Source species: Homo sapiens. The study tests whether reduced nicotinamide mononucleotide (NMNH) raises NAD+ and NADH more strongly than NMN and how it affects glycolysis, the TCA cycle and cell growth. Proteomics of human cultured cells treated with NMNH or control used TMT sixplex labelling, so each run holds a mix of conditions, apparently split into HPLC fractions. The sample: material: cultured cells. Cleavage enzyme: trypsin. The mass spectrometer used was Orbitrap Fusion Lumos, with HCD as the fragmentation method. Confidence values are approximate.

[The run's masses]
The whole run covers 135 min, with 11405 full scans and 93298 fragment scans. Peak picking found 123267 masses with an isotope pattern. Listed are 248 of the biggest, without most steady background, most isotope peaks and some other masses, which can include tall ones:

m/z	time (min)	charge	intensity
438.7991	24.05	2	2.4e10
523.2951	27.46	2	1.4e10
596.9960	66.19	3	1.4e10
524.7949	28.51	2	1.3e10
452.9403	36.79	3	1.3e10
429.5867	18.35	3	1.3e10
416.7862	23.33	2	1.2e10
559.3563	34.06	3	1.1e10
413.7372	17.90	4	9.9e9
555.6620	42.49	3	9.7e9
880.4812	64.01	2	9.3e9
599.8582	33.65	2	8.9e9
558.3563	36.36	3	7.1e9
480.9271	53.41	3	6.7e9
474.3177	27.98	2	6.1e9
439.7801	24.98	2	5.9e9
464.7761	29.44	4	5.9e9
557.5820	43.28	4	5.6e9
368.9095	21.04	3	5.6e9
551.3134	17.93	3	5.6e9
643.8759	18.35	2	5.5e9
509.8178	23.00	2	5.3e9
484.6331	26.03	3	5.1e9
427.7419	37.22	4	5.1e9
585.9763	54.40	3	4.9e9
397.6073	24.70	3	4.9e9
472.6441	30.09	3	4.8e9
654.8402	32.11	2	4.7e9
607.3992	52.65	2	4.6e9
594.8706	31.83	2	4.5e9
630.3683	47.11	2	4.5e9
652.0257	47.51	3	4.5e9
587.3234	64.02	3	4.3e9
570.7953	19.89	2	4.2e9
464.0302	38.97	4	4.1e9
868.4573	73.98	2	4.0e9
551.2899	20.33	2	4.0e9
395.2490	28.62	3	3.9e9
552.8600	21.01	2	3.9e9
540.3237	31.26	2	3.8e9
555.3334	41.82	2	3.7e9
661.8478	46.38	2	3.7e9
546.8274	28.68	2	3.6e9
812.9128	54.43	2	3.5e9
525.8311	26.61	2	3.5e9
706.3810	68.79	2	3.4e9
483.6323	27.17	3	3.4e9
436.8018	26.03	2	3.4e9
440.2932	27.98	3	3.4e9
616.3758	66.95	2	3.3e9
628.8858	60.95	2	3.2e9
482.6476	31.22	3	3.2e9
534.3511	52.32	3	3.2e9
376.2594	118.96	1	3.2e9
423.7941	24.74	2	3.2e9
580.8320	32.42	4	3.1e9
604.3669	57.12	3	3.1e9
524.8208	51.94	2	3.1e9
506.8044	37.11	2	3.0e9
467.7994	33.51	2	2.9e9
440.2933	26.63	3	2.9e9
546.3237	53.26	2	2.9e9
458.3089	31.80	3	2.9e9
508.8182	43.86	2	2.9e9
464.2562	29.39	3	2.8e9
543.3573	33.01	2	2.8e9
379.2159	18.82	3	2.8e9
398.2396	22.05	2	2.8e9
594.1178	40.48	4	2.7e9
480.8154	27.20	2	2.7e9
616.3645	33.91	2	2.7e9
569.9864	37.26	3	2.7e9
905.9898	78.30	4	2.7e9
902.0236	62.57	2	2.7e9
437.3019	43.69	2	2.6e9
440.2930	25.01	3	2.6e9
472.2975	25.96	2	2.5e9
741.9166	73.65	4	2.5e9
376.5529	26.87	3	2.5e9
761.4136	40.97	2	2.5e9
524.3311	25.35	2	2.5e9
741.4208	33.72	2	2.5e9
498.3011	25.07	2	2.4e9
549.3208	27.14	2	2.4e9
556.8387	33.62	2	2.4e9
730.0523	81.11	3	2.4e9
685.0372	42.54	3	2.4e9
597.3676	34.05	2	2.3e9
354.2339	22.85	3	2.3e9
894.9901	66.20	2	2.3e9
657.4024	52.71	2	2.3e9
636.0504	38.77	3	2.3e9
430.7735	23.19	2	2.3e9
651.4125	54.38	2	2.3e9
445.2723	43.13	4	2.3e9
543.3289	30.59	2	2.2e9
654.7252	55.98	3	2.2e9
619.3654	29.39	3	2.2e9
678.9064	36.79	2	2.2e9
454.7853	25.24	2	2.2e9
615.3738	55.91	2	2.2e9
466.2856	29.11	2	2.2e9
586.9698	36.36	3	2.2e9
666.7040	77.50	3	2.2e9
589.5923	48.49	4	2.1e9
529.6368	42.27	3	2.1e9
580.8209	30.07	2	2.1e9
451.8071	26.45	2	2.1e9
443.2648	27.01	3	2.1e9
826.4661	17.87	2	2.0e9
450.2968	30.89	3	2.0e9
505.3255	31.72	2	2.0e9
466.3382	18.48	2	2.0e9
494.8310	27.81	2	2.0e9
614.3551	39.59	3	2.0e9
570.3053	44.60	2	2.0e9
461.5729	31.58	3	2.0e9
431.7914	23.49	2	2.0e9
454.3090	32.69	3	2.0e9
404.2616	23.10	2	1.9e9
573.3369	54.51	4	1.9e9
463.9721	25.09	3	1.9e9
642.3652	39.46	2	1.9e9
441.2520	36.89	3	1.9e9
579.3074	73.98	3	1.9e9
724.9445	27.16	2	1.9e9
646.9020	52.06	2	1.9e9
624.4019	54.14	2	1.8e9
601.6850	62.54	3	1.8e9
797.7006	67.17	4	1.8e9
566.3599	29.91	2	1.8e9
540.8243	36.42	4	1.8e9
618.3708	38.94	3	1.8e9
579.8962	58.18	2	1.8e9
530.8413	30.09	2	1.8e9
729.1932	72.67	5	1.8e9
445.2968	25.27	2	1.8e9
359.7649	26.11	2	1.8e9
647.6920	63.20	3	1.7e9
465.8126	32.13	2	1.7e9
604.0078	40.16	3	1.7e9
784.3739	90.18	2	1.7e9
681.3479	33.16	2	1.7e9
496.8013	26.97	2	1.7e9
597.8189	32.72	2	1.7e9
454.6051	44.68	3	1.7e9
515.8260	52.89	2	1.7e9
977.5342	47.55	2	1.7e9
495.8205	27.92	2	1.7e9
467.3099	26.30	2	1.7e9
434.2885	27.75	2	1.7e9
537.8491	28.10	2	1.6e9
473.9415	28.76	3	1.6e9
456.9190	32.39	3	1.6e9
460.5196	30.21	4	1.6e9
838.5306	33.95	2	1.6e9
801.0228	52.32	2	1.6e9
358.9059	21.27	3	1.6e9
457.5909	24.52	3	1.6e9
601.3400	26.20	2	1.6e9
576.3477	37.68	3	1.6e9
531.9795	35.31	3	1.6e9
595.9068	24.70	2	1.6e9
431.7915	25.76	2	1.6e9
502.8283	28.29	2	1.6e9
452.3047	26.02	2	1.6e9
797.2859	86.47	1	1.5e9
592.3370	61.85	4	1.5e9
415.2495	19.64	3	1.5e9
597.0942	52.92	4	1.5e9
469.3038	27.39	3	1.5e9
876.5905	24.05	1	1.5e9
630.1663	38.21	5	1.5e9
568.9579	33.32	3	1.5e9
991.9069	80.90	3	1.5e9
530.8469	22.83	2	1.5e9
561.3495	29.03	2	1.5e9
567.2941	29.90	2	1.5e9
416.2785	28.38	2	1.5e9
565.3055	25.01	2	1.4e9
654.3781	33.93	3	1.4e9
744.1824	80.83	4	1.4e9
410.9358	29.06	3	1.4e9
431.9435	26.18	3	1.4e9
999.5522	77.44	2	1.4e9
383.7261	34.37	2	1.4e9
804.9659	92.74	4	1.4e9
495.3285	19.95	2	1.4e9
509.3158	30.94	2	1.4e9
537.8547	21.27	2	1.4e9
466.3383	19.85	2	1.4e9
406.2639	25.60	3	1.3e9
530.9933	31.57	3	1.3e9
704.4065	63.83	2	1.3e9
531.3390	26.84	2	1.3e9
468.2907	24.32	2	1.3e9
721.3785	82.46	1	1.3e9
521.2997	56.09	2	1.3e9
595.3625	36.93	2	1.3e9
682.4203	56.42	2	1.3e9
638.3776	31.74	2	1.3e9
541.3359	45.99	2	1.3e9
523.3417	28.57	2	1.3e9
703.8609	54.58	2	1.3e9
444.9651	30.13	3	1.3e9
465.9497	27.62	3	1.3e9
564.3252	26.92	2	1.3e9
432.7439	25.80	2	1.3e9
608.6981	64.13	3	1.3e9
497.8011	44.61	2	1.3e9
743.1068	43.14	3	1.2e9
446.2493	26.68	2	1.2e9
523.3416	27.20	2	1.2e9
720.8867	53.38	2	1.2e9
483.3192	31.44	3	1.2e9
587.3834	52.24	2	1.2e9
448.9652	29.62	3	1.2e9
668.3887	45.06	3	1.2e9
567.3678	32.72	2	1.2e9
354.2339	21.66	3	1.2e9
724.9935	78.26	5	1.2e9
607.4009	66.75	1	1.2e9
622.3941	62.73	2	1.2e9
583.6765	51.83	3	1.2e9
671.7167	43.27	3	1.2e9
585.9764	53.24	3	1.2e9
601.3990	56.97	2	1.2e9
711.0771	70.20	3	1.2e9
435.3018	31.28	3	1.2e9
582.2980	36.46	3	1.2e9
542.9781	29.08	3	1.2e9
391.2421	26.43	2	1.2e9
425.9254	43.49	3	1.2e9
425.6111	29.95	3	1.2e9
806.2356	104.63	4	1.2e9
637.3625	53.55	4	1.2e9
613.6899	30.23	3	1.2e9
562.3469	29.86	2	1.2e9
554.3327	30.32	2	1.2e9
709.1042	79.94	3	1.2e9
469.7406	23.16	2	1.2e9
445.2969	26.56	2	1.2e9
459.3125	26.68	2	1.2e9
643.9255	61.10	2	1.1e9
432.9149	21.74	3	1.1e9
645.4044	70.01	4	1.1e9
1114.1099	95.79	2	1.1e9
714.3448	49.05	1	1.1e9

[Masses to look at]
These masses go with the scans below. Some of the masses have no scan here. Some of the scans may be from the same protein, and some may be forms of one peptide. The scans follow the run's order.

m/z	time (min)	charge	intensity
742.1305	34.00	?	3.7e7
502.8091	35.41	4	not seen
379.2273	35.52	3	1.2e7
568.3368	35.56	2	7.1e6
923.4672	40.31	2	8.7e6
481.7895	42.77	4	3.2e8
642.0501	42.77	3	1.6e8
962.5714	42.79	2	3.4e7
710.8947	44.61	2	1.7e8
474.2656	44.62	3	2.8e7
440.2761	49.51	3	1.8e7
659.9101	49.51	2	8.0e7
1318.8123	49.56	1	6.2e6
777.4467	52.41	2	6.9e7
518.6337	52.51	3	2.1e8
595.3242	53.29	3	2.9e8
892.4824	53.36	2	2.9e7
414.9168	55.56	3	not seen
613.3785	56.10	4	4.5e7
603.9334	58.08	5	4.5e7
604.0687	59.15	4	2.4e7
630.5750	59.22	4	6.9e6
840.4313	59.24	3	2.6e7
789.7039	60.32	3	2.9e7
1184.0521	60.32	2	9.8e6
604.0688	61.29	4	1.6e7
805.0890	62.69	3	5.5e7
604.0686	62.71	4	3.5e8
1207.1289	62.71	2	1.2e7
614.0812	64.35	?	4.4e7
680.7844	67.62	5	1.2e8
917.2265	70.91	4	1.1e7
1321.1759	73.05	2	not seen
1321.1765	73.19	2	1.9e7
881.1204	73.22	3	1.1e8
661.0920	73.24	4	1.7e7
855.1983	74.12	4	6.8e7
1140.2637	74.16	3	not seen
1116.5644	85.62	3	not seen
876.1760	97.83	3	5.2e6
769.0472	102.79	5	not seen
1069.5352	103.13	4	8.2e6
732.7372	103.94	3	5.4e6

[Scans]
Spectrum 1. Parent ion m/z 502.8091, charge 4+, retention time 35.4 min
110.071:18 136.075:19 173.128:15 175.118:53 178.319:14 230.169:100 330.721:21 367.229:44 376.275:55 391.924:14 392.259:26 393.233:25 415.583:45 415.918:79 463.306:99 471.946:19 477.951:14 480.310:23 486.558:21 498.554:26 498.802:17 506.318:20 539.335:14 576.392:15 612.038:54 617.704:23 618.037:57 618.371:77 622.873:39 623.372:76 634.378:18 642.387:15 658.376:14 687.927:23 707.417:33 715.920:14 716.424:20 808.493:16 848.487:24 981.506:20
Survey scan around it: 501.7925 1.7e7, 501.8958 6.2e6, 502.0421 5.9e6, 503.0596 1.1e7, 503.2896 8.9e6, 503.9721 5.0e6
Call: (tmt)-YLQAEAVK(tmt)K(tmt)DR
Reliability: 0.98
Also possible: none found
Source protein: Sentrin-specific protease 3 (SENP3, Q9H4L4)
Fragment ions:
136.075 imm(Y)
175.118 y1
230.169 whole tag
392.259 y6+++
393.233 b1
498.554 parent-NH3++++
498.802 parent-NH3++++ M+1
506.318 b2
539.335 y10+++
612.038 b10+++
634.378 b3
687.927 y8++
808.493 y10++

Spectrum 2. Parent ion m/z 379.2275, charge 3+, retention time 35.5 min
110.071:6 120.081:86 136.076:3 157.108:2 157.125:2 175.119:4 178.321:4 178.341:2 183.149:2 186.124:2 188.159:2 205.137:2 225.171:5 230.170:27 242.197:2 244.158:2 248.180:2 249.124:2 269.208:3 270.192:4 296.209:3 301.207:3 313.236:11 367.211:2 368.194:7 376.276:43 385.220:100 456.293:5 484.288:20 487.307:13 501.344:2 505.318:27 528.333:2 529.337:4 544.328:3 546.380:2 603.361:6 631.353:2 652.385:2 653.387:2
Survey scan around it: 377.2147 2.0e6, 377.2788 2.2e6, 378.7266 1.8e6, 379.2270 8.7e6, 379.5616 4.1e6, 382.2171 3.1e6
Call: RLDVFEK(tmt)
Reliability: 0.98
Also possible: none found
Source protein: 26S proteasome non-ATPase regulatory subunit 1 (PSMD1, Q99460)
Fragment ions:
120.081 imm(F)
230.170 whole tag
242.197 a2
244.158 y2-H2O++
270.192 b2
367.211 b3-H2O
368.194 b3-NH3
376.276 y1
385.220 b3
456.293 a4
484.288 b4
487.307 y2-H2O
505.318 y2
603.361 a5
631.353 b5
652.385 y3

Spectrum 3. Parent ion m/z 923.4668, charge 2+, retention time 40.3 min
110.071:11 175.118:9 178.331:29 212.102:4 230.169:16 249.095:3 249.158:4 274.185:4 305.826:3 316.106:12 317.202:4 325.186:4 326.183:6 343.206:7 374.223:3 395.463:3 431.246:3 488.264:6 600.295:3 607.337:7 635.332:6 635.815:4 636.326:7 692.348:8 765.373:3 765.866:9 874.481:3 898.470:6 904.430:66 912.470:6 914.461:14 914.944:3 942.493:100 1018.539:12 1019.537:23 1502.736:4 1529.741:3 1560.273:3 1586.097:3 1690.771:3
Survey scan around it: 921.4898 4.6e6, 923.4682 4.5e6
Call: (tmt)-SGGGFGPDPGSGTTVPAR
Reliability: 0.99
Also possible: none found
Source protein: Sentrin-specific protease 3 (SENP3, Q9H4L4)
Fragment ions:
175.118 y1
230.169 whole tag
317.202 b1
326.183 y3-NH3
343.206 y3
374.223 b2
431.246 b3
488.264 b4
607.337 a5
635.332 b5
692.348 b6
765.373 y17++
904.430 b8
914.461 parent-H2O++
914.944 parent-NH3++
942.493 y10
1529.741 y17

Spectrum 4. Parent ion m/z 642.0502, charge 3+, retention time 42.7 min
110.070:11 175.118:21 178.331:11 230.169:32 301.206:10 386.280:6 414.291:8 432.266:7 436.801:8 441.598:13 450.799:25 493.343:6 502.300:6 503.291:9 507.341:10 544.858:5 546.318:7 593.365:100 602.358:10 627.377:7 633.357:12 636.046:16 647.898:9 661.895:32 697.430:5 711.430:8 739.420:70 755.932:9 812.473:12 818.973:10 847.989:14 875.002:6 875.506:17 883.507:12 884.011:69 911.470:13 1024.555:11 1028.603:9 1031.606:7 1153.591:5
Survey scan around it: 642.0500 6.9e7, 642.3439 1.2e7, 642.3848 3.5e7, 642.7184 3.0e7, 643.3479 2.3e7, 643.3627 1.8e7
Call: (tmt)-AIK(tmt)ELGDHVTNLR
Reliability: 0.99
Also possible: none found
Source protein: Ferritin heavy chain (FTH1, P02794)
Fragment ions:
110.070 imm(H)
175.118 y1
230.169 whole tag
301.206 b1
386.280 b3++
414.291 b2
450.799 b4++
503.291 y4
507.341 b5++
593.365 b7++
602.358 y5
636.046 parent-H2O+++
661.895 b8++
711.430 b9++
739.420 y6
755.932 y11++
812.473 y12++
818.973 b11++
875.506 b12++
911.470 y8
1024.555 y9
1153.591 y10

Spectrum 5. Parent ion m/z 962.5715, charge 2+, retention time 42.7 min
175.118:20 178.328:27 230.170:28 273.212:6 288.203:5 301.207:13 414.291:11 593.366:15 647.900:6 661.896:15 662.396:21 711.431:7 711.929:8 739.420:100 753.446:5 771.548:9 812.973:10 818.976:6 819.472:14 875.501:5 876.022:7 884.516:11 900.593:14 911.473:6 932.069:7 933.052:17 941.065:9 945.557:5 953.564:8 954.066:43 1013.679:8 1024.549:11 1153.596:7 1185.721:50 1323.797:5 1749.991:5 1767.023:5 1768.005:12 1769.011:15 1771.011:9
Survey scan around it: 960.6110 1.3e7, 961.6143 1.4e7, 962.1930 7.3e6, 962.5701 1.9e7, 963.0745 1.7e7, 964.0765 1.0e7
The same neutral mass as scan 4, in a different charge state and at about the same time. The peaks in common include scan 4's b8++, b9++, b11++, y1, y6, y8, y9 and y10.
Call: (tmt)-AIK(tmt)ELGDHVTNLR
Reliability: 0.99
Also possible: none found
Source protein: Ferritin heavy chain (FTH1, P02794)
Fragment ions:
175.118 y1
230.170 whole tag
273.212 a1
288.203 y2
301.207 b1
414.291 b2
593.366 b7++
661.896 b8++
662.396 b8++ M+1
711.431 b9++
711.929 b9++ M+1
739.420 y6
753.446 b10-NH3++
771.548 b3
818.976 b11++
900.593 b4
911.473 y8
953.564 parent-H2O++
954.066 parent-NH3++
1013.679 b5
1024.549 y9
1153.596 y10
1185.721 b7

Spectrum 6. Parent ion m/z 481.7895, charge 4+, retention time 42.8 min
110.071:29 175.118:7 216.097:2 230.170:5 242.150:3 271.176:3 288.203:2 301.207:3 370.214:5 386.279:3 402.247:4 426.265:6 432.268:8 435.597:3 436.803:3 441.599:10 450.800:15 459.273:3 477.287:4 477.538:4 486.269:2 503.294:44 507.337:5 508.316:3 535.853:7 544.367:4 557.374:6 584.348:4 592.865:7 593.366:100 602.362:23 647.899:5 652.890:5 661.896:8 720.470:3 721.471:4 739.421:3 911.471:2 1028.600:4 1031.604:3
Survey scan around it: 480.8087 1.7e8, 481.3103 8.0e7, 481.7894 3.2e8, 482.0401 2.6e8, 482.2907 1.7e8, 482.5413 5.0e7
Same neutral mass as scan 4, at another charge and at about the same time. Recurring here: that scan's b5++, b7++, b8++, y1, y4, y5, y6 and y8.
Call: (tmt)-AIK(tmt)ELGDHVTNLR
Reliability: 0.99
Also possible: none found
Source protein: Ferritin heavy chain (FTH1, P02794)
Fragment ions:
110.071 imm(H)
175.118 y1
216.097 int. TN
230.170 whole tag
271.176 y2-NH3
288.203 y2
301.207 b1
370.214 y6++
386.279 b3++
402.247 y3
441.599 b8+++
450.800 b4++
477.287 parent-H2O++++
477.538 parent-NH3++++
486.269 y4-NH3
503.294 y4
507.337 b5++
535.853 b6++
584.348 y5-H2O
593.366 b7++
602.362 y5
652.890 b8-H2O++
661.896 b8++
739.421 y6
911.471 y8

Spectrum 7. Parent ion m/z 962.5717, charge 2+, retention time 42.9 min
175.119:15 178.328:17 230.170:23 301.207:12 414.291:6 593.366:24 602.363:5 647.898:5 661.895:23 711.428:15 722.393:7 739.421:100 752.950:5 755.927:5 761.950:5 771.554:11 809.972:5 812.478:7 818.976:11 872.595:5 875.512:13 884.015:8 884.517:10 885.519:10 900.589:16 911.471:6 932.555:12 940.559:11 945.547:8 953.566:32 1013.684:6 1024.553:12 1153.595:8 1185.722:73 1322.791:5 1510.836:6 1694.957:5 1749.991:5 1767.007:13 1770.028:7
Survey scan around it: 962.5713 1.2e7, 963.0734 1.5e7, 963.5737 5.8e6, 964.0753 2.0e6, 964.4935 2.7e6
The same neutral mass as scan 6, in a different charge state and at about the same time. Recurring here: scan 6's b1, b7++, b8++, y1, y5, y6 and y8.
Call: (tmt)-AIK(tmt)ELGDHVTNLR
Reliability: 0.99
Also possible: none found
Source protein: Ferritin heavy chain (FTH1, P02794)
Fragment ions:
175.119 y1
230.170 whole tag
301.207 b1
414.291 b2
593.366 b7++
602.363 y5
661.895 b8++
711.428 b9++
722.393 y6-NH3
739.421 y6
752.950 b10-H2O++
755.927 y11++
761.950 b10++
771.554 b3
809.972 b11-H2O++
812.478 y12++
818.976 b11++
872.595 a4
875.512 b12++
900.589 b4
911.471 y8
953.566 parent-H2O++
1013.684 b5
1024.553 y9
1153.595 y10
1185.722 b7
1322.791 b8
1510.836 y11

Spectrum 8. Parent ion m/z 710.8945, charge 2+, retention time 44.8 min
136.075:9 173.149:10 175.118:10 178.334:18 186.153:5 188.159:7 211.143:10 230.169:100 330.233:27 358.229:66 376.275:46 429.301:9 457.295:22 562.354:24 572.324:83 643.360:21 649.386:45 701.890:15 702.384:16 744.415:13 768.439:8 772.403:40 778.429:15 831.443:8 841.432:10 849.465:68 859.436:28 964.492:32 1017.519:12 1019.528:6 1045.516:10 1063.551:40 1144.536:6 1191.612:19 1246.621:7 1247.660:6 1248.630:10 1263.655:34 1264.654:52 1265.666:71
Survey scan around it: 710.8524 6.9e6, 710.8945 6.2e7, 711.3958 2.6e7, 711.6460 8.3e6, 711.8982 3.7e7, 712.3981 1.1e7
Call: (tmt)-QVDAESWK(tmt)
Reliability: 0.99
Also possible: none found
Source protein: Threonine--tRNA ligase 1, cytoplasmic (TARS1, P26639)
Fragment ions:
230.169 whole tag
330.233 a1
358.229 b1
376.275 y1
429.301 a2
457.295 b2
562.354 y2
572.324 b3
643.360 b4
649.386 y3
701.890 parent-H2O++
702.384 parent-NH3++
772.403 b5
778.429 y4
831.443 a6
841.432 b6-H2O
849.465 y5
859.436 b6
964.492 y6
1017.519 a7
1045.516 b7
1063.551 y7

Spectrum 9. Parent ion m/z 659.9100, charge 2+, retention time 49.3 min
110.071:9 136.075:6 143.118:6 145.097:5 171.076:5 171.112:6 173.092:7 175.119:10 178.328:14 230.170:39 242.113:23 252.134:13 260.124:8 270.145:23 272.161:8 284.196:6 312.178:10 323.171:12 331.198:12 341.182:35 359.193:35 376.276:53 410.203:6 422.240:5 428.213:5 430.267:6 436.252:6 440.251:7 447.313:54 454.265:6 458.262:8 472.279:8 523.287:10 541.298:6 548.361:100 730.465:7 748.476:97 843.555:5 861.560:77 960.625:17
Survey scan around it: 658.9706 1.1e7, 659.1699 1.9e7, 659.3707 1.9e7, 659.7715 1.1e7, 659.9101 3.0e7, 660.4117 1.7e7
Call: VSTAVLSITAK(tmt)
Reliability: 0.99
Also possible: none found
Source protein: 26S proteasome non-ATPase regulatory subunit 1 (PSMD1, Q99460)
Fragment ions:
143.118 int. AV-CO
145.097 int. TA-CO
171.112 int. AV
173.092 int. TA
230.170 whole tag
242.113 int. STA-H2O
260.124 int. STA
270.145 b3-H2O
272.161 int. TAV
284.196 int. AVL
331.198 a4
341.182 b4-H2O
359.193 b4
376.276 y1
430.267 a5
440.251 b5-H2O
447.313 y2
458.262 b5
548.361 y3
730.465 y5-H2O
748.476 y5
843.555 y6-H2O
861.560 y6
960.625 y7

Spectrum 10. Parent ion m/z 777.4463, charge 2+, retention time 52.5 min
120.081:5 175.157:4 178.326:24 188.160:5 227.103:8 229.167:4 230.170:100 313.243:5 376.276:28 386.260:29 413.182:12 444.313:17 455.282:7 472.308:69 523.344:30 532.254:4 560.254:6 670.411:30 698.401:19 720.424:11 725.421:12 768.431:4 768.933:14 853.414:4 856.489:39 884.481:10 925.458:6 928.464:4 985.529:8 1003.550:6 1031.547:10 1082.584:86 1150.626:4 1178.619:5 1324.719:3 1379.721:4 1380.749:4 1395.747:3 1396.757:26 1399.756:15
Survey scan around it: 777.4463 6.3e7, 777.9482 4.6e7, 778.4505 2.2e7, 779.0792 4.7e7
Call: NK(tmt)PEWFFK(tmt)
Reliability: 0.99
Also possible: none found
Source protein: Glutathione S-transferase omega-1 (GSTO1, P78417)
Fragment ions:
120.081 imm(F)
227.103 int. PE
230.170 whole tag
376.276 y1
413.182 int. PEW
444.313 a2
455.282 b2-NH3
472.308 b2
523.344 y2
670.411 y3
698.401 b4
720.424 y7++
768.933 parent-NH3++
856.489 y4
884.481 b5
985.529 y5
1003.550 a6
1031.547 b6
1082.584 y6
1150.626 a7
1178.619 b7

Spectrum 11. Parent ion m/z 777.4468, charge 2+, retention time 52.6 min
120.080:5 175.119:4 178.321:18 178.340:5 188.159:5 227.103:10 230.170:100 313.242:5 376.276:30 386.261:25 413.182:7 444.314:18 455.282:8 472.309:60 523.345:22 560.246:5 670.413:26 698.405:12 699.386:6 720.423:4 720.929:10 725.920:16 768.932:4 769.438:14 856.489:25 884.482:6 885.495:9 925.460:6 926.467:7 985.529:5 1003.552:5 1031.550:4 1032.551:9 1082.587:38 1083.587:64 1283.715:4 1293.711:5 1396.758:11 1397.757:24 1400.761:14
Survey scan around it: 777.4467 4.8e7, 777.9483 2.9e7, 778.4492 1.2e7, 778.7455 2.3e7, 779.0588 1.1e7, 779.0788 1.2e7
The same precursor as scan 10 and at about the same time. The peaks in common include scan 10's b6, y1, y2, y3, y4, y5, y6 and y7++.
Call: NK(tmt)PEWFFK(tmt)
Reliability: 0.99
Also possible: none found
Source protein: Glutathione S-transferase omega-1 (GSTO1, P78417)
Fragment ions:
120.080 imm(F)
227.103 int. PE
230.170 whole tag
376.276 y1
413.182 int. PEW
444.314 a2
455.282 b2-NH3
472.309 b2
523.345 y2
670.413 y3
698.405 b4
720.423 y7++
768.932 parent-NH3++
856.489 y4
884.482 b5
985.529 y5
1003.552 a6
1031.550 b6
1082.587 y6

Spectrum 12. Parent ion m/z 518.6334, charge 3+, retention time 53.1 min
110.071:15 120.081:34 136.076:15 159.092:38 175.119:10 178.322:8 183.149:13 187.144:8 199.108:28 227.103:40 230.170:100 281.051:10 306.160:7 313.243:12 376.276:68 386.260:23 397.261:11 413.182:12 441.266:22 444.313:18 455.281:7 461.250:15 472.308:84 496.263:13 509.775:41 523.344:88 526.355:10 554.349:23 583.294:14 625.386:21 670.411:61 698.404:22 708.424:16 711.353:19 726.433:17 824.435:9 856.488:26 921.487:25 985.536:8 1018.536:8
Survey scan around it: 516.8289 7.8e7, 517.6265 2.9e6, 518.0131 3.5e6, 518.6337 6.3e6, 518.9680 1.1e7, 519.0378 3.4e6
Same neutral mass as scan 10, in a different charge state. Recurring here: scan 10's b2, b4, y1, y2, y3, y4 and y5.
Call: NK(tmt)PEWFFK(tmt)
Reliability: 0.99
Also possible: none found
Source protein: Glutathione S-transferase omega-1 (GSTO1, P78417)
Fragment ions:
120.081 imm(F)
159.092 imm(W)
199.108 int. PE-CO
227.103 int. PE
230.170 whole tag
376.276 y1
413.182 int. PEW
444.313 a2
455.281 b2-NH3
472.308 b2
523.344 y2
670.411 y3
698.404 b4
856.488 y4
985.536 y5

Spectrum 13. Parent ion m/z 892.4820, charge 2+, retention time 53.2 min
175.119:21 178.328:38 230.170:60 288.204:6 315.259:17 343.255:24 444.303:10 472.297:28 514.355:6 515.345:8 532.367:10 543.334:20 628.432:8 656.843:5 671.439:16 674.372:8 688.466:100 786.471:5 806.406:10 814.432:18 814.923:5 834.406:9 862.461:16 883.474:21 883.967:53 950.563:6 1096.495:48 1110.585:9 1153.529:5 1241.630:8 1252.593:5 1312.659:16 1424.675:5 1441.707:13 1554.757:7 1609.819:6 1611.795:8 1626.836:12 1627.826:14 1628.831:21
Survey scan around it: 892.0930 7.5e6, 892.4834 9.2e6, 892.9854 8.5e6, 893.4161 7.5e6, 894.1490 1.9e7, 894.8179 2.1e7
Call: (tmt)-LEAMC(cam)FDGVK(tmt)R
Reliability: 0.99
Also possible: none found
Source protein: Eukaryotic translation initiation factor 1A, X-chromosomal (EIF1AX, P47813)
Fragment ions:
175.119 y1
230.170 whole tag
315.259 a1
343.255 b1
444.303 a2
472.297 b2
514.355 int. GVK(tmt)
515.345 a3
532.367 y2
543.334 b3
656.843 y9++
671.439 y4-NH3
674.372 b4
688.466 y4
786.471 y5-NH3
806.406 a5
834.406 b5
883.474 parent-H2O++
883.967 parent-NH3++
950.563 y6
1096.495 b7
1110.585 y7
1153.529 b8
1241.630 y8
1252.593 b9
1312.659 y9
1424.675 y10-NH3
1441.707 y10
1609.819 b10

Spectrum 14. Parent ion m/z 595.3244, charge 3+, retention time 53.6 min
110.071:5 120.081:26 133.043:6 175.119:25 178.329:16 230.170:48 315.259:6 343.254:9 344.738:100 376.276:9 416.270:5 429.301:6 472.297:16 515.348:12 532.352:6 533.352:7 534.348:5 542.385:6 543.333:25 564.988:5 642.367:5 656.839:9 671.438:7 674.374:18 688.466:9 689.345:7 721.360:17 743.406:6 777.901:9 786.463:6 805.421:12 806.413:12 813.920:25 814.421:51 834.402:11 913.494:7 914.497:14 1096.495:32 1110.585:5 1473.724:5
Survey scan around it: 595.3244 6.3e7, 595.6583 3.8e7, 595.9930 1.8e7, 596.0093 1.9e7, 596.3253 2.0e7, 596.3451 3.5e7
The same neutral mass as scan 13, in a different charge state and at about the same time. Recurring here: that scan's b3, b4, b5, b7, y1, y4, y7 and y9++.
Call: (tmt)-LEAMC(cam)FDGVK(tmt)R
Reliability: 0.99
Also possible: none found
Source protein: Eukaryotic translation initiation factor 1A, X-chromosomal (EIF1AX, P47813)
Fragment ions:
120.081 imm(F)
133.043 imm(C(cam))
175.119 y1
230.170 whole tag
315.259 a1
343.254 b1
344.738 y4++
472.297 b2
543.333 b3
656.839 y9++
671.438 y4-NH3
674.374 b4
688.466 y4
721.360 y10++
786.463 y5-NH3
805.421 b10++
806.413 a5
834.402 b5
1096.495 b7
1110.585 y7

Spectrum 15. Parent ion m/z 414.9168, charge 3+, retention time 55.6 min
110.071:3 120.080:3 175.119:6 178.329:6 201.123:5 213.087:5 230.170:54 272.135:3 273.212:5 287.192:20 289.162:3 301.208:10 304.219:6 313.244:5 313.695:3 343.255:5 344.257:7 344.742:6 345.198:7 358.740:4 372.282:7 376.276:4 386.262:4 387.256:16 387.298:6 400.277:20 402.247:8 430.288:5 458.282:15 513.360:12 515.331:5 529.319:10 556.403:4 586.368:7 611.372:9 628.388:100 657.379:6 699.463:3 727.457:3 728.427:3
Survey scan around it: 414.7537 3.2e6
Call: (tmt)-DLAQALINR
Reliability: 0.99
Also possible: none found
Source protein: 28S rRNA (cytosine(4447)-C(5))-methyltransferase (NOP2, P46087)
Fragment ions:
175.119 y1
230.170 whole tag
272.135 y2-NH3
289.162 y2
345.198 b1
402.247 y3
430.288 a2
458.282 b2
515.331 y4
529.319 b3
586.368 y5
657.379 b4

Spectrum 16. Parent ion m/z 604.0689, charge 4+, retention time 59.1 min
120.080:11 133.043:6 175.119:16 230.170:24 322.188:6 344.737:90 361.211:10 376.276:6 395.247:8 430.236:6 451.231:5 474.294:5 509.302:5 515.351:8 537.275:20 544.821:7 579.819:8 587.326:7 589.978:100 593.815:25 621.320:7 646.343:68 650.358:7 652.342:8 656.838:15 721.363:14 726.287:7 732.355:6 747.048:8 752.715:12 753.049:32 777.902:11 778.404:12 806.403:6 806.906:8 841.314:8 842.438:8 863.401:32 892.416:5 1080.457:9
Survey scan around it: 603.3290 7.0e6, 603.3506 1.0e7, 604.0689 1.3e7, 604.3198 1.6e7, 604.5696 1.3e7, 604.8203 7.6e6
Relative to scan 14, the neutral mass is about 629.30 Da heavier. The peaks in common include that scan's y1, y4++, y9++ and y10++.
Call: (tmt)-MLGN(deam)GRLEAMC(cam)FDGVK(tmt)R
Reliability: 0.98
Also possible: none found
Source protein: Eukaryotic translation initiation factor 1A, X-chromosomal (EIF1AX, P47813)
Fragment ions:
120.080 imm(F)
133.043 imm(C(cam))
175.119 y1
230.170 whole tag
344.737 y4++
361.211 b1
430.236 b6++
474.294 b2
515.351 y2-NH3
589.978 y13+++
621.320 y8++
646.343 b4
652.342 b10++
656.838 y9++
721.363 y10++
732.355 b11++
747.048 b16+++
777.902 y11++
778.404 y11++ M+1
842.438 b6-NH3
863.401 b13++

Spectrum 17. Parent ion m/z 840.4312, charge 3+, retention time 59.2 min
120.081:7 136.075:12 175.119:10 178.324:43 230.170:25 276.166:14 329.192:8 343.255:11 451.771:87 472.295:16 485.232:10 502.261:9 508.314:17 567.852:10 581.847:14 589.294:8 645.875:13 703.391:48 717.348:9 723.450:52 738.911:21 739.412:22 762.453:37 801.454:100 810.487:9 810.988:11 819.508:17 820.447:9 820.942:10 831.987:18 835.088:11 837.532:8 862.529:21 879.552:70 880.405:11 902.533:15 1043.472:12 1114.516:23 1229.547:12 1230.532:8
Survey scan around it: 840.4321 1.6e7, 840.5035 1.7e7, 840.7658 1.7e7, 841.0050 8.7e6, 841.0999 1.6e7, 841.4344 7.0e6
Call: (tmt)-K(tmt)AEDLFQDAYYQSPETR
Reliability: 0.99
Also possible: none found
Source protein: Probable bifunctional dTTP/UTP pyrophosphatase/methyltransferase protein (ASMTL, O95671)
Fragment ions:
120.081 imm(F)
136.075 imm(Y)
175.119 y1
230.170 whole tag
276.166 y2
451.771 b4++
485.232 y4-NH3
502.261 y4
508.314 b5++
581.847 b6++
589.294 y5
645.875 b7++
703.391 b8++
717.348 y6
738.911 b9++
739.412 b9++ M+1
820.447 b10++
820.942 b10++ M+1
880.405 y7
902.533 b4
1043.472 y8
1114.516 y9
1229.547 y10

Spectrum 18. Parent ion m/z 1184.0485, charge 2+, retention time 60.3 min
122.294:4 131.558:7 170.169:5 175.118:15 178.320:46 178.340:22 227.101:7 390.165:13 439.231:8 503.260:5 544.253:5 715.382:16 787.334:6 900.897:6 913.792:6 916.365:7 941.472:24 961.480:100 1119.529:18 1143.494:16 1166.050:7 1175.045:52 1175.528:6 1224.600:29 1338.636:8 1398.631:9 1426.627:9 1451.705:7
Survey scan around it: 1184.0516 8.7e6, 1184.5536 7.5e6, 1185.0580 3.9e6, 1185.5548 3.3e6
Call: EGSGDGGRAELNPWPEYIYTR
Reliability: 0.99
Also possible: none found
Source protein: Threonine--tRNA ligase 1, cytoplasmic (TARS1, P26639)
Fragment ions:
175.118 y1
227.101 int. PE
390.165 int. PEY
439.231 y3
715.382 y5
787.334 b9
916.365 b10
941.472 y7
961.480 y16++
1119.529 y20++
1143.494 b12
1175.045 parent-H2O++
1175.528 parent-NH3++
1224.600 y9
1338.636 y10
1398.631 a14
1426.627 b14
1451.705 y11

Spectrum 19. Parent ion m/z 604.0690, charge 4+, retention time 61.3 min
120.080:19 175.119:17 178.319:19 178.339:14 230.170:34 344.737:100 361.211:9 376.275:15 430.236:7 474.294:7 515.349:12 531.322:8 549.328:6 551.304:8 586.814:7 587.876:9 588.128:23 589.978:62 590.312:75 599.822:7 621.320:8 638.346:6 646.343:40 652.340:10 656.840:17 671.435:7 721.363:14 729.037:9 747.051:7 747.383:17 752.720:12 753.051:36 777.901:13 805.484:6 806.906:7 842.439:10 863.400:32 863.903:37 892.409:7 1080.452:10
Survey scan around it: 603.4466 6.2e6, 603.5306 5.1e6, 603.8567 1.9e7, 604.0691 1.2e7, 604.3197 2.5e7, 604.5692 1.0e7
The same precursor as scan 16, but 2 min later. The peaks in common include scan 16's b16+++, y1, y4++, y8++, y9++, y10++, y11++ and y13+++.
Call: (tmt)-MLGN(deam)GRLEAMC(cam)FDGVK(tmt)R
Reliability: 0.99
Also possible: none found
Source protein: Eukaryotic translation initiation factor 1A, X-chromosomal (EIF1AX, P47813)
Fragment ions:
120.080 imm(F)
175.119 y1
230.170 whole tag
344.737 y4++
361.211 b1
430.236 b6++
474.294 b2
515.349 y2-NH3
531.322 b3
551.304 b8++
586.814 b9++
589.978 y13+++
590.312 y13+++ M+1
621.320 y8++
646.343 b4
652.340 b10++
656.840 y9++
671.435 y4-NH3
721.363 y10++
747.051 b16+++
747.383 b16+++ M+1
777.901 y11++
842.439 b6-NH3
863.400 b13++
863.903 b13++ M+1

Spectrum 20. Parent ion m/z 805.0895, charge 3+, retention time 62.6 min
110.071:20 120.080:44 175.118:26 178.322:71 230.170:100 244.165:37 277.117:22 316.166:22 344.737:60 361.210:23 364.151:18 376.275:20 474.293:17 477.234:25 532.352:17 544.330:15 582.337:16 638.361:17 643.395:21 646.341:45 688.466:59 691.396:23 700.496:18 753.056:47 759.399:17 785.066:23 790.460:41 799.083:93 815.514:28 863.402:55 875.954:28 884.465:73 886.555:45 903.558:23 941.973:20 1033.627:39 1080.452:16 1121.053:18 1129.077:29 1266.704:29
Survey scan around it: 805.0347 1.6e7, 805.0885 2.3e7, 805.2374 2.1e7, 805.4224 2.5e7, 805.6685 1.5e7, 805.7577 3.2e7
Same neutral mass as scan 16, at another charge, but 4 min later. Shared peaks include scan 16's b1, b2, b4, b13++, y1 and y4++.
Call: (tmt)-MLGN(deam)GRLEAMC(cam)FDGVK(tmt)R
Reliability: 0.85
Also possible: something else [0.15]
Source protein: Eukaryotic translation initiation factor 1A, X-chromosomal (EIF1AX, P47813)
Fragment ions:
120.080 imm(F)
175.118 y1
230.170 whole tag
344.737 y4++
361.210 b1
474.293 b2
646.341 b4
688.466 y4
799.083 parent-H2O+++
863.402 b13++
875.954 y13-NH3++
884.465 y13++
941.973 y14++

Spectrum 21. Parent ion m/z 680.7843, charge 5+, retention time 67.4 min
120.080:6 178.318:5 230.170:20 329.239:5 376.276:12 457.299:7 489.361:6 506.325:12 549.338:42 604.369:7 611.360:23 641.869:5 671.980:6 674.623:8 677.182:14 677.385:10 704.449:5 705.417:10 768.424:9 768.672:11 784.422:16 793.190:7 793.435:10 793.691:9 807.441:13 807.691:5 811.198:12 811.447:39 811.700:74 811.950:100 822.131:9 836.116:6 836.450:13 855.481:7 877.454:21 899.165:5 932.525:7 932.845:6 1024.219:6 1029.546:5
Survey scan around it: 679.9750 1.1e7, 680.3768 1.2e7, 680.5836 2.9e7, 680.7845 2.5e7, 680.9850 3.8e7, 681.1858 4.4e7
Call: (tmt)-GMRIGVQIHNTWLNPDVVTTYLREK(tmt) at M+1
Reliability: 0.35
Also possible: something else [0.65]
Source protein: Fibrocystin (PKHD1, P08F94), if the peptide is right
Fragment ions:
230.170 whole tag
376.276 y1
611.360 b9++
677.182 parent-NH3^5
677.385 parent-NH3^5 M+1
811.950 b12++

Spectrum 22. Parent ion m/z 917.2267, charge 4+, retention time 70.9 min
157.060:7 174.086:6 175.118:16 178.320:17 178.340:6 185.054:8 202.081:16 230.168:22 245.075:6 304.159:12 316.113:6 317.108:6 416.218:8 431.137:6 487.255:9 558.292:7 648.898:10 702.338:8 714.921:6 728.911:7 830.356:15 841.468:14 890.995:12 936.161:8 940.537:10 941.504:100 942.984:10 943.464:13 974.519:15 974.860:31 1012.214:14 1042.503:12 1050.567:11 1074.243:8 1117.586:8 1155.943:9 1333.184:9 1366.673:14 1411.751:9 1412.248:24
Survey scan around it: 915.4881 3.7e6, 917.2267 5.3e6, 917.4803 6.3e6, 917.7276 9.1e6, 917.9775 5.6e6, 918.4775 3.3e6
Call: NSDEADLVPAK(tmt)EANVK(tmt)C(cam)PQVVISFYEER
Reliability: 0.90
Also possible: none found
Source protein: Chromobox protein homolog 1 (CBX1, P83916)
Fragment ions:
174.086 a2
175.118 y1
185.054 b2-NH3
202.081 b2
230.168 whole tag
245.075 int. DE
304.159 y2
316.113 int. DEA
317.108 b3
431.137 int. DEAD
830.356 y6
941.504 y20+++
974.519 y21+++
974.860 y21+++ M+1
1012.214 y22+++
1042.503 y8
1050.567 y23+++
1074.243 y24+++
1366.673 y11
1411.751 y20++
1412.248 y20++ M+1

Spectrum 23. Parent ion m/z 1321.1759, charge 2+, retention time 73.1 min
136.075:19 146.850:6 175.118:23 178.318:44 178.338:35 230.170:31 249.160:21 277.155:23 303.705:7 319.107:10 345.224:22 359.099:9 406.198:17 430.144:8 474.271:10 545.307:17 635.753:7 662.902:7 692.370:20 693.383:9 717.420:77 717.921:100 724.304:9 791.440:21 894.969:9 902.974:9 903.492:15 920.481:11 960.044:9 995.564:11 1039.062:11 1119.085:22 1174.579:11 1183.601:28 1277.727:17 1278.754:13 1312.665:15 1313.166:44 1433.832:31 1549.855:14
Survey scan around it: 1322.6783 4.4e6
Call: YLEC(cam)SALQQDGVK(tmt)EVFAEAVR
Reliability: 0.99
Also possible: none found
Source protein: Rho-related GTP-binding protein RhoG (RHOG, P84095)
Fragment ions:
136.075 imm(Y)
175.118 y1
230.170 whole tag
249.160 a2
277.155 b2
319.107 int. C(cam)SA
345.224 y3
406.198 b3
474.271 y4
545.307 y5
692.370 y6
717.420 y11++
717.921 y11++ M+1
724.304 b6
791.440 y7
920.481 y8
1174.579 y19-NH3++
1277.727 y9
1312.665 parent-NH3++
1313.166 parent-NH3++ M+1
1433.832 y11

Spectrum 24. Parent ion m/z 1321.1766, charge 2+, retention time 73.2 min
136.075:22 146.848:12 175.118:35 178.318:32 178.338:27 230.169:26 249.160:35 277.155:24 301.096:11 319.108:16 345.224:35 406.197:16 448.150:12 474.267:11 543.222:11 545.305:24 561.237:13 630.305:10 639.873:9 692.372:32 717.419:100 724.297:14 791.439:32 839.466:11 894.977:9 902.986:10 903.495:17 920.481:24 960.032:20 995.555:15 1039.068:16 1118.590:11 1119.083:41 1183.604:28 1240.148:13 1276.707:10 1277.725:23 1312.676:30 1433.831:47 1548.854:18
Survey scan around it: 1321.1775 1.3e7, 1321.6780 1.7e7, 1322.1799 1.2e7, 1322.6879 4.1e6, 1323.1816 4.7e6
The same precursor as scan 23 and at about the same time. Recurring here: that scan's y3, y4, y5, y6, y7, y8, y11 and y11++.
Call: YLEC(cam)SALQQDGVK(tmt)EVFAEAVR
Reliability: 0.99
Also possible: none found
Source protein: Rho-related GTP-binding protein RhoG (RHOG, P84095)
Fragment ions:
136.075 imm(Y)
175.118 y1
230.169 whole tag
249.160 a2
277.155 b2
301.096 int. C(cam)SA-H2O
319.108 int. C(cam)SA
345.224 y3
406.197 b3
448.150 int. EC(cam)SA
474.267 y4
545.305 y5
692.372 y6
717.419 y11++
724.297 b6
791.439 y7
902.986 y14++
903.495 y14++ M+1
920.481 y8
1118.590 y18++
1312.676 parent-NH3++
1433.831 y11
1548.854 y12

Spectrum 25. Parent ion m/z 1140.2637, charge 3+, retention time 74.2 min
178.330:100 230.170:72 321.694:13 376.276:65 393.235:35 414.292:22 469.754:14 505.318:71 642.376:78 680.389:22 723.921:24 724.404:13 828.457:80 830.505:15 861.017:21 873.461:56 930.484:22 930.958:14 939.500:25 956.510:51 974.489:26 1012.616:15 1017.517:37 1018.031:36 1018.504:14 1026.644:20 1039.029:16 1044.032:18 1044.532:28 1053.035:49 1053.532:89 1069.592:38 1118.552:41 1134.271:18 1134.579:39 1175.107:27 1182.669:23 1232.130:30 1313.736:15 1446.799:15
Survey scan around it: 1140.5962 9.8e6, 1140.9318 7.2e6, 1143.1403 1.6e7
Call: (tmt)-YIYK(tmt)GFESPSDNSSAMLLQWHEK(tmt) at M+1
Reliability: 0.99
Also possible: none found
Source protein: Actin-related protein 2/3 complex subunit 5 (ARPC5, O15511)
Fragment ions:
230.170 whole tag
321.694 y3++
376.276 y1
393.235 b1
469.754 y5-H2O++
505.318 y2
642.376 y3
680.389 b7++
828.457 y4
873.461 b11++
930.484 b12++
939.500 y5-NH3
956.510 y5
1017.517 b14++
1026.644 b4
1044.032 b15-H2O++
1044.532 b15-NH3++
1053.035 b15++
1053.532 b15++ M+1
1069.592 y6
1118.552 b16++
1134.271 parent-NH3+++
1175.107 b17++
1182.669 y7
1313.736 y8
1446.799 b8

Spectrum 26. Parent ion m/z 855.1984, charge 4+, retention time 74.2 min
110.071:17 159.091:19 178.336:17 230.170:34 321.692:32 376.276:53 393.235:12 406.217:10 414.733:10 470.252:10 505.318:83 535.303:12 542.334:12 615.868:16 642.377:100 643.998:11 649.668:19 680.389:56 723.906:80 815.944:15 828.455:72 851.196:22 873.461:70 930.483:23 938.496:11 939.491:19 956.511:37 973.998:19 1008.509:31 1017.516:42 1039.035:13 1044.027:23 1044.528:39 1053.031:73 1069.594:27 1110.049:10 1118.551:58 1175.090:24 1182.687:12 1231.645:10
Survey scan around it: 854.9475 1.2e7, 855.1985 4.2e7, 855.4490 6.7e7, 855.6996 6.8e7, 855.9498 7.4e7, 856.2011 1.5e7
Call: (tmt)-YIYK(tmt)GFESPSDNSSAMLLQWHEK(tmt)
Reliability: 0.99
Also possible: none found
Source protein: Actin-related protein 2/3 complex subunit 5 (ARPC5, O15511)
Fragment ions:
110.071 imm(H)
159.091 imm(W)
230.170 whole tag
321.692 y3++
376.276 y1
393.235 b1
406.217 y4-NH3++
414.733 y4++
470.252 y5-NH3++
505.318 y2
535.303 y6++
542.334 b5++
615.868 b6++
642.377 y3
680.389 b7++
723.906 b8++
815.944 b10++
828.455 y4
873.461 b11++
930.483 b12++
938.496 y5-H2O
939.491 y5-NH3
956.511 y5
973.998 b13++
1008.509 b14-H2O++
1017.516 b14++
1044.027 b15-H2O++
1044.528 b15-NH3++
1053.031 b15++
1069.594 y6
1110.049 b16-NH3++
1118.551 b16++
1175.090 b17++
1182.687 y7
1231.645 b18++

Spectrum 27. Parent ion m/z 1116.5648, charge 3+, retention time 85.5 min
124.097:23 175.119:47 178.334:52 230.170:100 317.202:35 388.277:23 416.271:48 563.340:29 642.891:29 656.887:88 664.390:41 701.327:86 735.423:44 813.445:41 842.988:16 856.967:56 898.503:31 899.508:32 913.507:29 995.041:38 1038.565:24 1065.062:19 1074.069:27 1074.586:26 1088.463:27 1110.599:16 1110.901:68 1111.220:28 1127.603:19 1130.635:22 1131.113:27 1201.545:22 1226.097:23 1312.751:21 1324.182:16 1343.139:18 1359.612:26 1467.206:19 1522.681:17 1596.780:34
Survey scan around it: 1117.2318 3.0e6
Call: (tmt)-SVFTAYGK(tmt)PSESIYSALSANDYFSER
Reliability: 0.99
Also possible: none found
Source protein: Serine protease FAM111B (FAM111B, Q6SJ93)
Fragment ions:
175.119 y1
230.170 whole tag
317.202 b1
388.277 a2
416.271 b2
563.340 b3
656.887 b8++
664.390 b4
701.327 y5
735.423 b5
813.445 b11++
856.967 b12++
913.507 b13++
995.041 b14++
1038.565 b15++
1065.062 b16-H2O++
1074.069 b16++
1088.463 y9
1110.901 parent-NH3+++
1201.545 y10
1312.751 b8
1324.182 b21++
1359.612 y12
1522.681 y13

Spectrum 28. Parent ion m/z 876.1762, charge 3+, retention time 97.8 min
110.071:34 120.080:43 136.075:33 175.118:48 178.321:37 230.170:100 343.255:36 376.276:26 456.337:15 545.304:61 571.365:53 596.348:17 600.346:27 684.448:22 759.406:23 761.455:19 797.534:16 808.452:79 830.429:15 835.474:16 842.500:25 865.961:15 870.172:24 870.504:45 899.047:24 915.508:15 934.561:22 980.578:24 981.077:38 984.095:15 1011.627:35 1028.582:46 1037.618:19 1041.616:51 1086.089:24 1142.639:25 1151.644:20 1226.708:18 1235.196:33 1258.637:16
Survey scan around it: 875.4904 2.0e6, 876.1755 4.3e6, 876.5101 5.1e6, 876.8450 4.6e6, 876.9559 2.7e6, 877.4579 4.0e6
Call: (tmt)-LLDLLVDK(tmt)SNNLAVDQLER
Reliability: 0.99
Also possible: none found
Source protein: ATPase family AAA domain-containing protein 2B (ATAD2B, Q9ULI0)
Fragment ions:
175.118 y1
230.170 whole tag
343.255 b1
456.337 b2
545.304 y4
571.365 b3
684.448 b4
759.406 y6
797.534 b5
808.452 y12++
830.429 y7
842.500 b11++
865.961 y13++
870.172 parent-H2O+++
870.504 parent-NH3+++
899.047 b12++
915.508 y14++
934.561 b13++
984.095 b14++
1011.627 b7
1028.582 y16++
1041.616 b15++
1086.089 y17++
1142.639 y18++
1226.708 b18++
1258.637 y11

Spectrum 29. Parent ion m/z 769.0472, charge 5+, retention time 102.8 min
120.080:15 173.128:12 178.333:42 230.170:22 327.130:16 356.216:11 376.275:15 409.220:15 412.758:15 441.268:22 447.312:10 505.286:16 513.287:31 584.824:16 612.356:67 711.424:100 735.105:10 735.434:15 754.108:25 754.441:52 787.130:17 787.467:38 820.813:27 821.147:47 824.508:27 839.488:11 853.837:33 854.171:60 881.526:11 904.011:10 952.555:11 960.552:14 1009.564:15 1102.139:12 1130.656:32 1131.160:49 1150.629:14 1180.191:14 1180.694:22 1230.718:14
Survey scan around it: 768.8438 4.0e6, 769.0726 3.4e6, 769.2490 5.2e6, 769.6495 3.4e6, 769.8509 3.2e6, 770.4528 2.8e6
Call: (tmt)-APDVVIGADTIVTVGGLILEK(tmt)PVDK(tmt)QDAYR at M+1
Reliability: 0.99
Also possible: none found
Source protein: Probable bifunctional dTTP/UTP pyrophosphatase/methyltransferase protein (ASMTL, O95671)
Fragment ions:
230.170 whole tag
356.216 int. ILE
409.220 y3
505.286 y6++
513.287 b3
612.356 b4
711.424 b5
735.105 y15+++
735.434 y15+++ M+1
754.108 y16+++
754.441 y16+++ M+1
787.130 y17+++
787.467 y17+++ M+1
820.813 y18+++
821.147 y18+++ M+1
824.508 b6
839.488 y10++
853.837 y19+++
854.171 y19+++ M+1
881.526 b7
904.011 y11++
960.552 y12++
1009.564 y6
1102.139 y15++
1130.656 y16++
1131.160 y16++ M+1
1150.629 b10-H2O
1180.191 y17++
1180.694 y17++ M+1
1230.718 y18++

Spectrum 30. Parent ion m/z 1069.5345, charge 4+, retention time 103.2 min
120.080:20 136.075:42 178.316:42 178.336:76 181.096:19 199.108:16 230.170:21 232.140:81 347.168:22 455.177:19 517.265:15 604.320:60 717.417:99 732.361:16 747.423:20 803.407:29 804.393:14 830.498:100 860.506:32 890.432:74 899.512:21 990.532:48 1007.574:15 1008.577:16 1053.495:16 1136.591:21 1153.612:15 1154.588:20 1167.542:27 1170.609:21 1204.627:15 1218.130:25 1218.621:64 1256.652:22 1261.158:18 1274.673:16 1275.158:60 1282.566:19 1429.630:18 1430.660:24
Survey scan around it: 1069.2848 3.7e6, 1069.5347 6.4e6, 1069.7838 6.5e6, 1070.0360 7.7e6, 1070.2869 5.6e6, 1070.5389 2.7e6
Call: (tmt)-TC(cam)LLIC(cam)YTTN(deam)AFPK(tmt)EYIPTVFDNYSAQSAVDGR at M+1
Reliability: 0.90
Also possible: none found
Source protein: Rho-related GTP-binding protein RhoG (RHOG, P84095)
Fragment ions:
120.080 imm(F)
136.075 imm(Y)
181.096 int. PT-H2O
199.108 int. PT
230.170 whole tag
232.140 y2
347.168 y3
517.265 y5
717.417 b4
732.361 y7
747.423 int. PK(tmt)EY
803.407 y8
830.498 b5
860.506 int. PK(tmt)EYI
890.432 y9
990.532 b6
1053.495 y10
1136.591 b15++
1153.612 b7
1167.542 y11
1218.130 b16++
1274.673 b17++
1282.566 y12
1429.630 y13

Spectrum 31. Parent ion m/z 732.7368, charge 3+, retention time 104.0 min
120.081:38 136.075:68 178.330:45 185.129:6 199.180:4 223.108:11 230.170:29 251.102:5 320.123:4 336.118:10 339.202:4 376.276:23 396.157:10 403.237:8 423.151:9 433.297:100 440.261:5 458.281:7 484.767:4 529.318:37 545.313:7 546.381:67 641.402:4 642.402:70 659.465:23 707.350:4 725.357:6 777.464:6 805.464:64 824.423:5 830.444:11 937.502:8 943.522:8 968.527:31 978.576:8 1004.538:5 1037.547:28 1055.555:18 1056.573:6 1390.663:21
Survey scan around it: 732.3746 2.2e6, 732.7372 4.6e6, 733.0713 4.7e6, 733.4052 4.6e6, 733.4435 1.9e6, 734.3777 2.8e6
Call: (tmt)-DLAIYYSYGDFLLGK(tmt)
Reliability: 0.99
Also possible: none found
Source protein: 28S rRNA (cytosine(4447)-C(5))-methyltransferase (NOP2, P46087)
Fragment ions:
120.081 imm(F)
136.075 imm(Y)
185.129 int. LA
223.108 int. YS-CO
230.170 whole tag
251.102 int. YS
320.123 int. GDF
336.118 int. YGD
376.276 y1
423.151 int. SYGD
433.297 y2
458.281 b2
529.318 b3
546.381 y3
642.402 b4
659.465 y4
805.464 b5
968.527 b6
978.576 y7
1037.547 b7-H2O
1055.555 b7
1390.663 b10

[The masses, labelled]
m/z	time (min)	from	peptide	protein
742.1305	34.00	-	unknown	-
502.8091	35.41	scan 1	(tmt)-YLQAEAVK(tmt)K(tmt)DR	SENP3
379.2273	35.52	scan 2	RLDVFEK(tmt)	PSMD1
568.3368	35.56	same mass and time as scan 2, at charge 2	RLDVFEK(tmt)	PSMD1
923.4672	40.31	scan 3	(tmt)-SGGGFGPDPGSGTTVPAR	SENP3
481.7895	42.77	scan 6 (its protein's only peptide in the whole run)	(tmt)-AIK(tmt)ELGDHVTNLR	FTH1 (rests on one peptide)
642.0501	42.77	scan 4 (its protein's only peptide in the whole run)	(tmt)-AIK(tmt)ELGDHVTNLR	FTH1 (rests on one peptide)
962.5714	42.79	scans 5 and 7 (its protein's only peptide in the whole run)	(tmt)-AIK(tmt)ELGDHVTNLR	FTH1 (rests on one peptide)
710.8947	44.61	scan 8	(tmt)-QVDAESWK(tmt)	TARS1
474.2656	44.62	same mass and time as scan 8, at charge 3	(tmt)-QVDAESWK(tmt)	TARS1
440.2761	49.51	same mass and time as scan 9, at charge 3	VSTAVLSITAK(tmt)	PSMD1
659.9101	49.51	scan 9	VSTAVLSITAK(tmt)	PSMD1
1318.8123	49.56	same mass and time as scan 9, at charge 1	VSTAVLSITAK(tmt)	PSMD1
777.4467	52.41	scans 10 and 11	NK(tmt)PEWFFK(tmt)	GSTO1
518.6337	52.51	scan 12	NK(tmt)PEWFFK(tmt)	GSTO1
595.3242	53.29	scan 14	(tmt)-LEAMC(cam)FDGVK(tmt)R	EIF1AX
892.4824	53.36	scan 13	(tmt)-LEAMC(cam)FDGVK(tmt)R	EIF1AX
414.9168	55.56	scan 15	(tmt)-DLAQALINR	NOP2
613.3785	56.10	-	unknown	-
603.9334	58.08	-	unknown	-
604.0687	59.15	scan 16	(tmt)-MLGN(deam)GRLEAMC(cam)FDGVK(tmt)R	EIF1AX
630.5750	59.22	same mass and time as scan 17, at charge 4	(tmt)-K(tmt)AEDLFQDAYYQSPETR	ASMTL
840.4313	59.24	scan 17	(tmt)-K(tmt)AEDLFQDAYYQSPETR	ASMTL
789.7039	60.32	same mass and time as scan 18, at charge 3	EGSGDGGRAELNPWPEYIYTR	TARS1
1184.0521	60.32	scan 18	EGSGDGGRAELNPWPEYIYTR	TARS1
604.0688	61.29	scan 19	(tmt)-MLGN(deam)GRLEAMC(cam)FDGVK(tmt)R	EIF1AX
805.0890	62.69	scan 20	(tmt)-MLGN(deam)GRLEAMC(cam)FDGVK(tmt)R	EIF1AX
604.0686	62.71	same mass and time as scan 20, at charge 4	(tmt)-MLGN(deam)GRLEAMC(cam)FDGVK(tmt)R	EIF1AX
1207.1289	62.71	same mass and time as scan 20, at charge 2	(tmt)-MLGN(deam)GRLEAMC(cam)FDGVK(tmt)R	EIF1AX
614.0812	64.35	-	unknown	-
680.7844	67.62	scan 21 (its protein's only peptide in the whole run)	(tmt)-GMRIGVQIHNTWLNPDVVTTYLREK(tmt) at M+1 (only a guess)	PKHD1, if the peptide is right (rests on one peptide)
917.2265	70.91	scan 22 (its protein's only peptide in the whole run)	NSDEADLVPAK(tmt)EANVK(tmt)C(cam)PQVVISFYEER	CBX1 (rests on one peptide)
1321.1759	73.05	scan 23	YLEC(cam)SALQQDGVK(tmt)EVFAEAVR	RHOG
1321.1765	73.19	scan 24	YLEC(cam)SALQQDGVK(tmt)EVFAEAVR	RHOG
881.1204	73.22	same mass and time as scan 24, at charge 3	YLEC(cam)SALQQDGVK(tmt)EVFAEAVR	RHOG
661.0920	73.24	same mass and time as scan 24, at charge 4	YLEC(cam)SALQQDGVK(tmt)EVFAEAVR	RHOG
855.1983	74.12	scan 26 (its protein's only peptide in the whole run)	(tmt)-YIYK(tmt)GFESPSDNSSAMLLQWHEK(tmt)	ARPC5 (rests on one peptide)
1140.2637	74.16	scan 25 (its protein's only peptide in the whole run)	(tmt)-YIYK(tmt)GFESPSDNSSAMLLQWHEK(tmt) at M+1	ARPC5 (rests on one peptide)
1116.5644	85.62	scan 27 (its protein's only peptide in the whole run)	(tmt)-SVFTAYGK(tmt)PSESIYSALSANDYFSER	FAM111B (rests on one peptide)
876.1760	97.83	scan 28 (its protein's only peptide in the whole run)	(tmt)-LLDLLVDK(tmt)SNNLAVDQLER	ATAD2B (rests on one peptide)
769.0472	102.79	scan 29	(tmt)-APDVVIGADTIVTVGGLILEK(tmt)PVDK(tmt)QDAYR at M+1	ASMTL
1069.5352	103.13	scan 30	(tmt)-TC(cam)LLIC(cam)YTTN(deam)AFPK(tmt)EYIPTVFDNYSAQSAVDGR at M+1	RHOG
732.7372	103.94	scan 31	(tmt)-DLAIYYSYGDFLLGK(tmt)	NOP2

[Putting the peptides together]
- Scans 1 and 3: 2 peptides of Sentrin-specific protease 3 (SENP3, Q9H4L4). These scans cover residues 44-61 and 498-508 of its 574 residues.
- Scans 2 and 9: 2 peptides of 26S proteasome non-ATPase regulatory subunit 1 (PSMD1, Q99460). These scans cover residues 159-165 and 828-838 of its 953 residues.
- Scans 8 and 18: 2 peptides of Threonine--tRNA ligase 1, cytoplasmic (TARS1, P26639). These scans cover residues 37-57 and 92-99 of its 723 residues.
- Scans 13, 14, 16, 19 and 20: 2 peptides of Eukaryotic translation initiation factor 1A, X-chromosomal (EIF1AX, P47813). These scans cover residues 41-57 of its 144 residues.
- Scans 15 and 31: 2 peptides of 28S rRNA (cytosine(4447)-C(5))-methyltransferase (NOP2, P46087). These scans cover residues 273-287 and 323-331 of its 812 residues.
- Scans 17 and 29: 2 peptides of Probable bifunctional dTTP/UTP pyrophosphatase/methyltransferase protein (ASMTL, O95671). These scans cover residues 80-109 and 409-425 of its 621 residues.
- Scans 23, 24 and 30: 2 peptides of Rho-related GTP-binding protein RhoG (RHOG, P84095). These scans cover residues 17-49 and 154-174 of its 191 residues.